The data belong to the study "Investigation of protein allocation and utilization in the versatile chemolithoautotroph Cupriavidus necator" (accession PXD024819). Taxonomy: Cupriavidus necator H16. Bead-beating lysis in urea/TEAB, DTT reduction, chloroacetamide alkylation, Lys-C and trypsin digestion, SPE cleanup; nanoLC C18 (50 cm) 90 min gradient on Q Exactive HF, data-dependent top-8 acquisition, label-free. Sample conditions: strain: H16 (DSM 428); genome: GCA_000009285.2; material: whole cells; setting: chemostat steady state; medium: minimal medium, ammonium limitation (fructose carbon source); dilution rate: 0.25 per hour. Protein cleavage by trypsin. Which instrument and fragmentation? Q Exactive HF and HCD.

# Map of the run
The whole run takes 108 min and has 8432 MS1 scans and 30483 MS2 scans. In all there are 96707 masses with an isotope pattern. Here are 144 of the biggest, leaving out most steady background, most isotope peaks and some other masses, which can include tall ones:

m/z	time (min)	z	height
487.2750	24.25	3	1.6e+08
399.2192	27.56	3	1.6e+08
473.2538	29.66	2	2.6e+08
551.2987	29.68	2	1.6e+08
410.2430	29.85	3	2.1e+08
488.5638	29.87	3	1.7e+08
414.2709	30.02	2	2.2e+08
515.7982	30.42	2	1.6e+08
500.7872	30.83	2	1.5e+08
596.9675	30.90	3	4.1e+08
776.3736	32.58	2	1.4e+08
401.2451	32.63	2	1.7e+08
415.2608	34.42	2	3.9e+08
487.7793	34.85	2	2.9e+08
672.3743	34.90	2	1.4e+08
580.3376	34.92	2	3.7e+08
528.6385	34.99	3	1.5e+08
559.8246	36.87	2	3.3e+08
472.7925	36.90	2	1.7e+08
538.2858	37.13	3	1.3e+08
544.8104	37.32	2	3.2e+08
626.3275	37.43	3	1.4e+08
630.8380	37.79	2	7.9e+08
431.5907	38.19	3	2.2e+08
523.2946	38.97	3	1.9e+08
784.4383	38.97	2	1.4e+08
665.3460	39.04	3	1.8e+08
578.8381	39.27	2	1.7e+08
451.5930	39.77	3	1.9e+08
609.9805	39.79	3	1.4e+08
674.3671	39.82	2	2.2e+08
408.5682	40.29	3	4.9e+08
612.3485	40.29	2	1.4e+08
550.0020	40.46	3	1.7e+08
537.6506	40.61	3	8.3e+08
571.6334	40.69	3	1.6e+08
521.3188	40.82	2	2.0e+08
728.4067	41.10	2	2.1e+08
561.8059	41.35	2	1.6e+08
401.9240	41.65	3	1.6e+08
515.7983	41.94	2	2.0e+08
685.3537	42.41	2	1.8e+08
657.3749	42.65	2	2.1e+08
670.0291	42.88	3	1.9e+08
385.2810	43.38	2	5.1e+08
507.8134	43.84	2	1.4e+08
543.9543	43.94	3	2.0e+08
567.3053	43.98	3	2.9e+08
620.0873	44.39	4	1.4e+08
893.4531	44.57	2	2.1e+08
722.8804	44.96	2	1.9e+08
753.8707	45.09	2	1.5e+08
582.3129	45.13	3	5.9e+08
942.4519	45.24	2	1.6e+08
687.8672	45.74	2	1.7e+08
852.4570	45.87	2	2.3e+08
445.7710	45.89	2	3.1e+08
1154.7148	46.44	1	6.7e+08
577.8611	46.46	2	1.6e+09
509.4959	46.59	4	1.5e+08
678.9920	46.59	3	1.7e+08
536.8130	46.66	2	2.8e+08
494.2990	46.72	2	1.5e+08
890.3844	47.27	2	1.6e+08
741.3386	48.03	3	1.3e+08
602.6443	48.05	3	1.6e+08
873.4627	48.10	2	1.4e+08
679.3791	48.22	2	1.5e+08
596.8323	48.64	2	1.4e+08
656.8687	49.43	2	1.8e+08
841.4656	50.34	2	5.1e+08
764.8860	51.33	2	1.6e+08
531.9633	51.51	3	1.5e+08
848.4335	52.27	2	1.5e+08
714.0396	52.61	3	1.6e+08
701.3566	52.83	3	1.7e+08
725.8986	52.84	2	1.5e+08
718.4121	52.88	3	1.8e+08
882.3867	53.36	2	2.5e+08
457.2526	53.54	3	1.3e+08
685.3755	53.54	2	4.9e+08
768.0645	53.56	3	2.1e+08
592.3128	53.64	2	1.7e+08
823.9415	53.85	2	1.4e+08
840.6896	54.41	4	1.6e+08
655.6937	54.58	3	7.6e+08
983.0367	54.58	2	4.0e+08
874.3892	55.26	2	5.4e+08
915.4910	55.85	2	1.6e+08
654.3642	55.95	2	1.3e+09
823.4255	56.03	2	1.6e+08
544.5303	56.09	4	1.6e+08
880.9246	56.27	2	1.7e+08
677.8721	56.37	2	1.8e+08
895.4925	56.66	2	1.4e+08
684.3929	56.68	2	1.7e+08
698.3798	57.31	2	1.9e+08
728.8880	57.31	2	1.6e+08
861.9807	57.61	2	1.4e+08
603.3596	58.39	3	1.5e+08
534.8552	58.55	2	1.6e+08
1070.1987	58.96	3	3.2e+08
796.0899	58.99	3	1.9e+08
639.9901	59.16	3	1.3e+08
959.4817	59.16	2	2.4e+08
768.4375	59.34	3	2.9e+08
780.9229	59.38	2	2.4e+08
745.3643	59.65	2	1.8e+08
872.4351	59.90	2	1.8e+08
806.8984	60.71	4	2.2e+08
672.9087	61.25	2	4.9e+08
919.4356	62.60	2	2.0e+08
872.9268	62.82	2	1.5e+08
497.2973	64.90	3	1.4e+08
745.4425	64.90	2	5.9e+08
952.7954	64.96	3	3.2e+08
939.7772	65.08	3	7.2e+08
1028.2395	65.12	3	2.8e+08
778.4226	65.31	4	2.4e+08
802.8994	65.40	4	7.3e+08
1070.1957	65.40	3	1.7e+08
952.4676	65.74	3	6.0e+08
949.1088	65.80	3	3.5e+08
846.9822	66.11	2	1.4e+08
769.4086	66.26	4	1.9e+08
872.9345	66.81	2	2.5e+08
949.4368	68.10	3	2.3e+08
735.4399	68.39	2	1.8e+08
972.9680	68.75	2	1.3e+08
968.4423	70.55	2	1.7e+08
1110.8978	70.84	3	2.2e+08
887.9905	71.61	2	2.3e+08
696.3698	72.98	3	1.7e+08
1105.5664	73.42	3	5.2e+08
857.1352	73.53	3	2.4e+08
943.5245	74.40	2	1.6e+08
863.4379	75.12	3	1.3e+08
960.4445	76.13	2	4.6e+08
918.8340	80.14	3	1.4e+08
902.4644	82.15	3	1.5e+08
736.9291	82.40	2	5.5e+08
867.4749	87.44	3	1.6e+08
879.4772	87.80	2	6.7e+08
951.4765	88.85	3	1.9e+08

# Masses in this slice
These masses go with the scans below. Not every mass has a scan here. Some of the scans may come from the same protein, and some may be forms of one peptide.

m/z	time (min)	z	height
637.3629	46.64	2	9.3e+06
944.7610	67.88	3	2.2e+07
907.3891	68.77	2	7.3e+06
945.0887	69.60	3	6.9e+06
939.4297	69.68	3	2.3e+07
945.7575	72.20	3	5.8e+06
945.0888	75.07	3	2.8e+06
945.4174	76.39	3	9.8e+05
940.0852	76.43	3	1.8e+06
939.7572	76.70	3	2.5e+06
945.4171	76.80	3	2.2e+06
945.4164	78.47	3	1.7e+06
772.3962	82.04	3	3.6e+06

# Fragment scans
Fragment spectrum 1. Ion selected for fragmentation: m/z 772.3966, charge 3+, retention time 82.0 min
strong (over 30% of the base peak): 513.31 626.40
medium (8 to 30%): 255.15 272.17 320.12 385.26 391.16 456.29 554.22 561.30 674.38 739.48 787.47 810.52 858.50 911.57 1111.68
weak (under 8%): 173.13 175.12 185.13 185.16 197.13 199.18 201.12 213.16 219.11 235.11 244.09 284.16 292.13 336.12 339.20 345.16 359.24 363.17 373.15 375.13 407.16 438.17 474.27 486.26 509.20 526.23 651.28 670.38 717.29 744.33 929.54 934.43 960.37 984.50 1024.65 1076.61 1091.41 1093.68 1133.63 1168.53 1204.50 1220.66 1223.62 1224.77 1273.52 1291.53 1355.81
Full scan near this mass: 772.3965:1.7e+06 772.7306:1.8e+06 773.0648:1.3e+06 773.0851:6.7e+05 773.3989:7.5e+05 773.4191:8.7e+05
Matches: unidentified

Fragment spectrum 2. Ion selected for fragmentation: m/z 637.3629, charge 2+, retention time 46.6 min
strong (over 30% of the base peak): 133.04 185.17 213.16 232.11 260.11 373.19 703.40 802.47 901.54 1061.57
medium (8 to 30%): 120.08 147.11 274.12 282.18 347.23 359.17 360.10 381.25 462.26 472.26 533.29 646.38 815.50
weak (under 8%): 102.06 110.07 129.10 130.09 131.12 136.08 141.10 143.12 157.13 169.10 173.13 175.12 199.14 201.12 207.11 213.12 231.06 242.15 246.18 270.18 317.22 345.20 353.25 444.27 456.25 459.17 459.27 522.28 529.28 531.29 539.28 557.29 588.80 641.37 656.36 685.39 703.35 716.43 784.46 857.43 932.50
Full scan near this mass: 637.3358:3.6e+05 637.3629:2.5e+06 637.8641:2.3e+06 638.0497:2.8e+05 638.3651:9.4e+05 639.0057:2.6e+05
Matches:
1. VLC(cam)VVGLADTVK - 0.99
Interpreted peaks:
y1: 147.11
y2: 246.18
y3: 347.23
y4: 462.26
y5: 533.29
y6: 646.38
y7: 703.40
y8: 802.47
y9: 901.54
y10: 1061.57
y10++: 531.29
b2: 213.16
b3: 373.19
b4: 472.26
y1-H2O: 129.10
y1-NH3: 130.09
y7-H2O: 685.39
y8-H2O: 784.46
y10-H2O++: 522.28
a2: 185.17
a3: 345.20
a4: 444.27
int. TV-CO: 173.13
int. VV: 199.14
int. TV: 201.12
int. C(cam)V-CO: 232.11
int. GLA: 242.15
int. C(cam)V: 260.11
int. VGL: 270.18
int. LC(cam): 274.12
int. C(cam)VV: 359.17
immonium C(cam): 133.04

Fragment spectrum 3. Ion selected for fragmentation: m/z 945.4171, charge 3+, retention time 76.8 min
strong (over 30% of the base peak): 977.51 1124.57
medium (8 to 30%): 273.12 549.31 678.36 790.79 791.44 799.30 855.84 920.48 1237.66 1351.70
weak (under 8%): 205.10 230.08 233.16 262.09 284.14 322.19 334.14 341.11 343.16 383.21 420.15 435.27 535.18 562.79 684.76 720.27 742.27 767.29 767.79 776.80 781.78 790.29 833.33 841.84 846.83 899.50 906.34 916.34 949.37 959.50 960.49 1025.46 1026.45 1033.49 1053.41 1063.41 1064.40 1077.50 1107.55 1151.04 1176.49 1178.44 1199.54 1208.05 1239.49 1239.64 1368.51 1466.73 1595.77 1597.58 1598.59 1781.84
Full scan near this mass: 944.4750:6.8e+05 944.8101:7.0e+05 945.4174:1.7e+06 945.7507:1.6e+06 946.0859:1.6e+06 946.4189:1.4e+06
Matches:
1. TGNM(ox)N(deam)FSHFGEEN(deam)NLFGELENLFR - 0.90
Interpreted peaks:
y2: 322.19
y3: 435.27
y4: 549.31
y5: 678.36
y6: 791.44
y7: 920.48
y8: 977.51
y9: 1124.57
y9++: 562.79
y10: 1237.66
y11: 1351.70
y12: 1466.73
y13: 1595.77
y15: 1781.84
y17++: 1033.49
y20++: 1208.05
b3: 273.12
b4: 420.15
b5: 535.18
b8: 906.34
b9: 1053.41
b12: 1368.51
b12++: 684.76
b13++: 742.27
b14: 1597.58
b14++: 799.30
b15++: 855.84
y8-H2O: 959.50
y9-NH3: 1107.55
y20-NH3++: 1199.54
b14-H2O++: 790.29
b14-NH3++: 790.79
b15-H2O++: 846.83
b17-NH3++: 949.37
int. FG: 205.10
int. N(deam)N: 230.08
int. NM(ox): 262.09
int. FGE: 334.14
int. N(deam)NL: 343.16
b14 iso1: 1598.59

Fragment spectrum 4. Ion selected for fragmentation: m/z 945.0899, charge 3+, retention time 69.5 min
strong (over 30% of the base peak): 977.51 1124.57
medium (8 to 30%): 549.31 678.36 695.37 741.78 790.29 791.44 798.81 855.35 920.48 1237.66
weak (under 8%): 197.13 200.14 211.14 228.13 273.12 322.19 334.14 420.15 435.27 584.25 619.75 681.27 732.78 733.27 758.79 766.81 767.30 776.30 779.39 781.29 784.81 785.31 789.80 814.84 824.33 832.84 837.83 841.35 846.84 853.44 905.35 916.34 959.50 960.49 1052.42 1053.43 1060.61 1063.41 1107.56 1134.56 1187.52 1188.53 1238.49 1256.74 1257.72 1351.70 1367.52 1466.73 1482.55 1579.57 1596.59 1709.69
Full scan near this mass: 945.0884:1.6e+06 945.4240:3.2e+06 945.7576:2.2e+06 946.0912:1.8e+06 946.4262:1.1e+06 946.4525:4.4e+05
Compared with scan 3, the neutral mass is about 0.98 Da lighter. The peaks in common include scan 3's y5, y6, y7, y8, y9, y10, y11 and y12. Shifted by that mass, divided by the ion's charge: that scan's b8 to 905.35, b9 to 1052.42, b12 to 1367.52, b13++ to 741.78, b14++ to 798.81.
Matches:
1. TGNM(ox)NFSHFGEEN(deam)NLFGELENLFR - 0.99
Interpreted peaks:
y2: 322.19
y3: 435.27
y4: 549.31
y5: 678.36
y6: 791.44
y7: 920.48
y8: 977.51
y9: 1124.57
y10: 1237.66
y11: 1351.70
y12: 1466.73
b3: 273.12
b4: 420.15
b6: 681.27
b8: 905.35
b9: 1052.42
b11: 1238.49
b11++: 619.75
b12: 1367.52
b13: 1482.55
b13++: 741.78
b14++: 798.81
b15: 1709.69
b15++: 855.35
y8-H2O: 959.50
b13-H2O++: 732.78
b13-NH3++: 733.27
b14-NH3: 1579.57
b14-H2O++: 789.80
b14-NH3++: 790.29
b15-NH3++: 846.84
int. NL-CO: 200.14
int. NL: 228.13
int. FGE: 334.14
b9 iso1: 1053.43

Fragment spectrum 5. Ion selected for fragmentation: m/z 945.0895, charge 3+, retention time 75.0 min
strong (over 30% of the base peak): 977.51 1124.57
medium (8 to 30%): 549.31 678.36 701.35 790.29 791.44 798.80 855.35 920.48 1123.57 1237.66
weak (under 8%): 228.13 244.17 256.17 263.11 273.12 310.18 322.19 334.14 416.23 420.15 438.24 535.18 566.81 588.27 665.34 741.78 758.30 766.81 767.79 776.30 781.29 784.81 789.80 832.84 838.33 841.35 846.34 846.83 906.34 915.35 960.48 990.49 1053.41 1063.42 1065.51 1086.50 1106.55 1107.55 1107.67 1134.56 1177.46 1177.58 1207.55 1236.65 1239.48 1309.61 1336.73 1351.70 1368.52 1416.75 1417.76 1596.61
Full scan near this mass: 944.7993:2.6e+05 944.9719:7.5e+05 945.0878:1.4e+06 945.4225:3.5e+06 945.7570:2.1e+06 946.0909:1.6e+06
Same precursor as scan 4, but 5 min later. A modification may sit on another residue here, which would move the fragments between the two sites. The peaks in common include that scan's y4, y5, y6, y7, y8, y9, y10 and y11.
Matches:
1. TGNM(ox)N(deam)FSHFGEENNLFGELENLFR - 0.98
Interpreted peaks:
y2: 322.19
y4: 549.31
y5: 678.36
y6: 791.44
y7: 920.48
y8: 977.51
y9: 1124.57
y10: 1237.66
y11: 1351.70
y20++: 1207.55
b3: 273.12
b4: 420.15
b5: 535.18
b8: 906.34
b9: 1053.41
b11: 1239.48
b12: 1368.52
b13++: 741.78
b14: 1596.61
b14++: 798.80
b15++: 855.35
y8-NH3: 960.48
y9-NH3: 1107.55
b14-H2O++: 789.80
b14-NH3++: 790.29
b15-H2O++: 846.34
b15-NH3++: 846.83
int. NL: 228.13
int. FGE: 334.14

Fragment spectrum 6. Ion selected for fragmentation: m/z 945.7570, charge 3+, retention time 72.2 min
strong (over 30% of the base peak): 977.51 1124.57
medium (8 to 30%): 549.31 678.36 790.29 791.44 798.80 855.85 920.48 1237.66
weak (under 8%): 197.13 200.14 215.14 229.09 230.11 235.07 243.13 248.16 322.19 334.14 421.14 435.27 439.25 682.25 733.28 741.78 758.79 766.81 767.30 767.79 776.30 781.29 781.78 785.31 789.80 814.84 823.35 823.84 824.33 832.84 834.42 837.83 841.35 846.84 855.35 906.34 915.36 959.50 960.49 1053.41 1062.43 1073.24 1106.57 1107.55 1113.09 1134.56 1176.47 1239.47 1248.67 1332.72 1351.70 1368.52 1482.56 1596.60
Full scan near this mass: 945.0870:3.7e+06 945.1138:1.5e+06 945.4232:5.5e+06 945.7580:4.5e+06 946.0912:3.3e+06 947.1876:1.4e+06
Matches:
1. TGN(deam)M(ox)NFSHFGEENNLFGELENLFR via the M+2 peak - 0.85
2. something else - 0.15
Interpreted peaks:
y2: 322.19
y3: 435.27
y4: 549.31
y5: 678.36
y6: 791.44
y7: 920.48
y8: 977.51
y9: 1124.57
y10: 1237.66
y11: 1351.70
b4: 421.14
b6: 682.25
b8: 906.34
b9: 1053.41
b11: 1239.47
b12: 1368.52
b13: 1482.56
b13++: 741.78
b14: 1596.60
b14++: 798.80
b15++: 855.35
y8-H2O: 959.50
y8-NH3: 960.49
y9-H2O: 1106.57
y9-NH3: 1107.55
b13-NH3++: 733.28
b14-H2O++: 789.80
b14-NH3++: 790.29
b15-NH3++: 846.84
int. EL-CO: 215.14
int. NN: 229.09
int. EL: 243.13
int. FGE: 334.14
b15++ iso1: 855.85

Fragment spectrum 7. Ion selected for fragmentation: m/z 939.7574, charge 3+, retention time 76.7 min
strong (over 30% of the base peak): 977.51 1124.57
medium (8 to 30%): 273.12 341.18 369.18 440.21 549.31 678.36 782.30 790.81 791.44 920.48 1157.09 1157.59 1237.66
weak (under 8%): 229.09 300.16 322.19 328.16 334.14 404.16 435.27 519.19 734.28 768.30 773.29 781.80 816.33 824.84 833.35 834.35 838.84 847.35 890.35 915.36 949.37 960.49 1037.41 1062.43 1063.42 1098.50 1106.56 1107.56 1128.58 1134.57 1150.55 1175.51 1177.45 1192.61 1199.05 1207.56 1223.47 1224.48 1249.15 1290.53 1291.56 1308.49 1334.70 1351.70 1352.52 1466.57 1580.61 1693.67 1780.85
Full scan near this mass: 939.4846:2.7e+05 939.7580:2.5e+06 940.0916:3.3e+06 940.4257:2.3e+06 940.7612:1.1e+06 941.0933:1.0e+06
Relative to scan 5, this peptide measures about 16.00 Da lighter. Recurring here: that scan's y5, y6, y7, y8, y9, y10, y11 and y20++. Moved by the same mass: scan 5's b4 to 404.16, b5 to 519.19, b8 to 890.35, b9 to 1037.41, b11 to 1223.47.
Matches:
1. TGNMN(deam)FSHFGEENNLFGELENLFR - 0.98
Interpreted peaks:
y2: 322.19
y3: 435.27
y4: 549.31
y5: 678.36
y6: 791.44
y7: 920.48
y8: 977.51
y9: 1124.57
y10: 1237.66
y11: 1351.70
y15: 1780.85
y20++: 1207.56
b3: 273.12
b4: 404.16
b5: 519.19
b8: 890.35
b9: 1037.41
b11: 1223.47
b12: 1352.52
b13: 1466.57
b14: 1580.61
b14++: 790.81
b15++: 847.35
y8-NH3: 960.49
y9-H2O: 1106.56
y9-NH3: 1107.56
y20-NH3++: 1199.05
b14-H2O++: 781.80
b14-NH3++: 782.30
b15-NH3++: 838.84
int. NN: 229.09
int. GEL: 300.16
int. FGE: 334.14
b11 iso1: 1224.48

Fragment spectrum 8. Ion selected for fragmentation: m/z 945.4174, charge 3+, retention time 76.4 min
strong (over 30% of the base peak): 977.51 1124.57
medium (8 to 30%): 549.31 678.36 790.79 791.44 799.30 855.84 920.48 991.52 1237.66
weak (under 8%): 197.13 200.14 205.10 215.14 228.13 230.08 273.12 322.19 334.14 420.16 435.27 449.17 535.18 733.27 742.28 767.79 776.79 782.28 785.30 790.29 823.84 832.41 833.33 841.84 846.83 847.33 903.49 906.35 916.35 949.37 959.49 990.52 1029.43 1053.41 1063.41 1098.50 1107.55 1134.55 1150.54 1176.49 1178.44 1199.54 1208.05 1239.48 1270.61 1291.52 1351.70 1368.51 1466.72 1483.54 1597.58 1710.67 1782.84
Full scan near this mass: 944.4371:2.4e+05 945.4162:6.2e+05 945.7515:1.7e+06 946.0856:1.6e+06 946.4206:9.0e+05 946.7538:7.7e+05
The same precursor as scan 3 and at about the same time. Recurring here: that scan's y6, y7, y8, y9, y10, y11, y12 and y20++.
Matches:
1. TGNM(ox)N(deam)FSHFGEEN(deam)NLFGELENLFR - 0.99
Interpreted peaks:
y2: 322.19
y3: 435.27
y4: 549.31
y5: 678.36
y6: 791.44
y7: 920.48
y8: 977.51
y9: 1124.57
y10: 1237.66
y11: 1351.70
y12: 1466.72
y19++: 1150.54
y20++: 1208.05
b3: 273.12
b4: 420.16
b5: 535.18
b8: 906.35
b9: 1053.41
b11: 1239.48
b12: 1368.51
b13: 1483.54
b13++: 742.28
b14: 1597.58
b14++: 799.30
b15: 1710.67
b15++: 855.84
y8-H2O: 959.49
y9-NH3: 1107.55
y20-NH3++: 1199.54
b13-H2O++: 733.27
b14-H2O++: 790.29
b14-NH3++: 790.79
b15-H2O++: 846.83
b15-NH3++: 847.33
b17-NH3++: 949.37
int. NL-CO: 200.14
int. FG: 205.10
int. NL: 228.13
int. N(deam)N: 230.08
int. FGE: 334.14

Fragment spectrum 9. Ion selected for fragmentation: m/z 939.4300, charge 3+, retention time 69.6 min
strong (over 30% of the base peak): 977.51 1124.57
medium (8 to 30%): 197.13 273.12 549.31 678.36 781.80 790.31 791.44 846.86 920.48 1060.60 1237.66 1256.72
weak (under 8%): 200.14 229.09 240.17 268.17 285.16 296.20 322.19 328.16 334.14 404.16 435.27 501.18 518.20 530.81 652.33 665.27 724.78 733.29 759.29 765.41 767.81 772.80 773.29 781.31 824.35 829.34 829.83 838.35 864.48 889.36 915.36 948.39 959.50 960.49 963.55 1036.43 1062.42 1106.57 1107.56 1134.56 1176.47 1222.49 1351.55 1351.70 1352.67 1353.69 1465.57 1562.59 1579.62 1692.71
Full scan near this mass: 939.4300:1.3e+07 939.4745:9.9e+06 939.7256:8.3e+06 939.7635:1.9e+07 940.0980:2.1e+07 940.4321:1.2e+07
Relative to scan 7, this peptide measures about 0.98 Da lighter. The peaks in common include scan 7's y4, y5, y6, y7, y8, y9, y10 and y11. Moved by the same mass: that scan's b5 to 518.20, b8 to 889.36, b9 to 1036.43, b11 to 1222.49, b13 to 1465.57.
Matches:
1. TGNMNFSHFGEENNLFGELENLFR - 0.99
Interpreted peaks:
y2: 322.19
y3: 435.27
y4: 549.31
y5: 678.36
y6: 791.44
y7: 920.48
y8: 977.51
y9: 1124.57
y10: 1237.66
y11: 1351.70
b3: 273.12
b4: 404.16
b5: 518.20
b6: 665.27
b8: 889.36
b9: 1036.43
b11: 1222.49
b13: 1465.57
b13++: 733.29
b14: 1579.62
b14++: 790.31
b15: 1692.71
b15++: 846.86
y8-H2O: 959.50
y9-H2O: 1106.57
b5-NH3: 501.18
b13-NH3++: 724.78
b14-NH3: 1562.59
b14-H2O++: 781.31
b14-NH3++: 781.80
b15-NH3++: 838.35
int. NN: 229.09
int. FGE: 334.14

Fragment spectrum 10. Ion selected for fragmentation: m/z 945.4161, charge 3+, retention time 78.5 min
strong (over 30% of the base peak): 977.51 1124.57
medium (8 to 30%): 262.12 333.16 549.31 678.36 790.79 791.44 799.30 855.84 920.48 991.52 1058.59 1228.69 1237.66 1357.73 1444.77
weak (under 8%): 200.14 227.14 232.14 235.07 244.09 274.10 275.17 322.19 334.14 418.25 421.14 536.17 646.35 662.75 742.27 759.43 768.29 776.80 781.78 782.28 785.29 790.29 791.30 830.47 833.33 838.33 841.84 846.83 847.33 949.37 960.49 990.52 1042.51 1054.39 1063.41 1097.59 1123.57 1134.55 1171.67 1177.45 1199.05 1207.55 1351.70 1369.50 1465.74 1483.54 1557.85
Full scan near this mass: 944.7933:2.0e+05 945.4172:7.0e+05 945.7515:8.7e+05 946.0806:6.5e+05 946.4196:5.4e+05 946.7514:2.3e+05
Same precursor as scan 3, but 2 min later. A modification may sit on another residue here, which would move the fragments between the two sites. Shared peaks include that scan's y4, y5, y6, y7, y8, y9, y10 and y11.
Matches:
1. TGN(deam)M(ox)N(deam)FSHFGEENNLFGELENLFR - 0.95
Interpreted peaks:
y2: 322.19
y4: 549.31
y5: 678.36
y6: 791.44
y7: 920.48
y8: 977.51
y9: 1124.57
y10: 1237.66
y11: 1351.70
y12: 1465.74
y20++: 1207.55
b3: 274.10
b4: 421.14
b5: 536.17
b9: 1054.39
b12: 1369.50
b13: 1483.54
b13++: 742.27
b14++: 799.30
b15++: 855.84
y3-NH3: 418.25
y8-NH3: 960.49
y20-NH3++: 1199.05
b14-H2O++: 790.29
b14-NH3++: 790.79
b15-H2O++: 846.83
b15-NH3++: 847.33
b17-NH3++: 949.37
int. EN: 244.09
int. FGE: 334.14

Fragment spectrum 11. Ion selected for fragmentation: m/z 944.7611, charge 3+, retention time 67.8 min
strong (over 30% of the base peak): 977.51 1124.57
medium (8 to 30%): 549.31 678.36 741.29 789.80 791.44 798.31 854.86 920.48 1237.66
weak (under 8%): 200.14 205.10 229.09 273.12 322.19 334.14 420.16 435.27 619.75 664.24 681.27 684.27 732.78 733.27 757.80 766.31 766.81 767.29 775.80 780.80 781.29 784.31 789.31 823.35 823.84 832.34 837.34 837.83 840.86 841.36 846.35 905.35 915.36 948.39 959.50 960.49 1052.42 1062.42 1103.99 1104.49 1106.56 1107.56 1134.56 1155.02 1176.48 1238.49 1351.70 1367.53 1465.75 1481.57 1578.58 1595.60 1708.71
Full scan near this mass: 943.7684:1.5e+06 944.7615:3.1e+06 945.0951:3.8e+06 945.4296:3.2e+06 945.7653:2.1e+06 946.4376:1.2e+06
Relative to scan 5, this peptide measures about 0.99 Da lighter. The peaks in common include that scan's y4, y5, y6, y7, y8, y9, y10 and y11. Shifted by that mass, divided by the ion's charge: that scan's b8 to 905.35, b9 to 1052.42, b11 to 1238.49, b12 to 1367.53, b13++ to 741.29.
Matches:
1. TGNM(ox)NFSHFGEENNLFGELENLFR - 0.99
Interpreted peaks:
y2: 322.19
y3: 435.27
y4: 549.31
y5: 678.36
y6: 791.44
y7: 920.48
y8: 977.51
y9: 1124.57
y10: 1237.66
y11: 1351.70
y12: 1465.75
b3: 273.12
b4: 420.16
b6: 681.27
b8: 905.35
b9: 1052.42
b11: 1238.49
b11++: 619.75
b12: 1367.53
b12++: 684.27
b13: 1481.57
b13++: 741.29
b14++: 798.31
b15: 1708.71
b15++: 854.86
y8-H2O: 959.50
y9-H2O: 1106.56
y9-NH3: 1107.56
b6-NH3: 664.24
b8-CH4SO: 841.36
b13-NH3++: 732.78
b14-NH3: 1578.58
b14-H2O++: 789.31
b14-NH3++: 789.80
b15-NH3++: 846.35
b17-NH3++: 948.39
int. FG: 205.10
int. NN: 229.09
int. FGE: 334.14
y8-H2O iso1: 960.49

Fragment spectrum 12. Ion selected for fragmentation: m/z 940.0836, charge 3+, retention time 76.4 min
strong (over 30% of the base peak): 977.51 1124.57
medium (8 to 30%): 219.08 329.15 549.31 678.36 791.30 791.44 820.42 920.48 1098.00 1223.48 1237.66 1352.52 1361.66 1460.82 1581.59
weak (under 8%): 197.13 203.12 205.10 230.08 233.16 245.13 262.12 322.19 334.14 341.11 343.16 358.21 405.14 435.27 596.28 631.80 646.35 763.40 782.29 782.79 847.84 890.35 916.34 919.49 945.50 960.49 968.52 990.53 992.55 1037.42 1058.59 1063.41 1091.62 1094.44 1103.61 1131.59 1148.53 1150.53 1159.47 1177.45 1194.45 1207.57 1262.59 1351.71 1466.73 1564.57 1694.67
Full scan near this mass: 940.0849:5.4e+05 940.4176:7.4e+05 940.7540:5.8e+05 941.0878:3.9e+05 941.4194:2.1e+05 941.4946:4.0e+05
Relative to scan 7, the neutral mass is about 0.98 Da heavier. Recurring here: scan 7's y5, y6, y7, y8, y9, y10, y11 and y20++. Shifted by that mass, divided by the ion's charge: scan 7's b4 to 405.14, b14 to 1581.59, b14++ to 791.30, b15++ to 847.84.
Matches:
1. TGN(deam)MNFSHFGEEN(deam)NLFGELENLFR - 0.70
2. TGN(deam)MNFSHFGEENN(deam)LFGELENLFR - 0.20
Localization is not certain.
Interpreted peaks under the best match:
y2: 322.19
y3: 435.27
y4: 549.31
y5: 678.36
y6: 791.44
y7: 920.48
y8: 977.51
y9: 1124.57
y10: 1237.66
y11: 1351.71
y12: 1466.73
y19++: 1150.53
y20++: 1207.57
b4: 405.14
b8: 890.35
b9: 1037.42
b10: 1094.44
b11: 1223.48
b12: 1352.52
b14: 1581.59
b14++: 791.30
b15: 1694.67
b15++: 847.84
b14-NH3: 1564.57
b14-H2O++: 782.29
b14-NH3++: 782.79
int. FG: 205.10
int. N(deam)N: 230.08
int. NF: 262.12
int. FGE: 334.14
int. N(deam)NL: 343.16

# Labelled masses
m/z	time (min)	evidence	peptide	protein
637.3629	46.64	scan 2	VLC(cam)VVGLADTVK	purD
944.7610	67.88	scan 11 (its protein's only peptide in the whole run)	TGNM(ox)NFSHFGEENNLFGELENLFR	cfxP (rests on one peptide)
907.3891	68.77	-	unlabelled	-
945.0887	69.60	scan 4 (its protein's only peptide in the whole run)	TGNM(ox)NFSHFGEEN(deam)NLFGELENLFR	cfxP (rests on one peptide)
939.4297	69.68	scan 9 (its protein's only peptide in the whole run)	TGNMNFSHFGEENNLFGELENLFR	cfxP (rests on one peptide)
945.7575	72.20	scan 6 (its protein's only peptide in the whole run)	TGN(deam)M(ox)NFSHFGEENNLFGELENLFR via the M+2 peak	cfxP (rests on one peptide)
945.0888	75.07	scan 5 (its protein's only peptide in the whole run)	TGNM(ox)N(deam)FSHFGEENNLFGELENLFR	cfxP (rests on one peptide)
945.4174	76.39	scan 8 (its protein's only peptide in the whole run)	TGNM(ox)N(deam)FSHFGEEN(deam)NLFGELENLFR	cfxP (rests on one peptide)
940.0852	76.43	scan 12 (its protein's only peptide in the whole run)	TGN(deam)MNFSHFGEEN(deam)NLFGELENLFR (site uncertain)	cfxP (rests on one peptide)
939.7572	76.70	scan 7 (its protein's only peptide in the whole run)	TGNMN(deam)FSHFGEENNLFGELENLFR	cfxP (rests on one peptide)
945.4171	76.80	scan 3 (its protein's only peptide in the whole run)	TGNM(ox)N(deam)FSHFGEEN(deam)NLFGELENLFR	cfxP (rests on one peptide)
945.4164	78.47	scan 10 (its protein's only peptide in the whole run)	TGN(deam)M(ox)N(deam)FSHFGEENNLFGELENLFR	cfxP (rests on one peptide)
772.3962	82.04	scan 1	unlabelled	-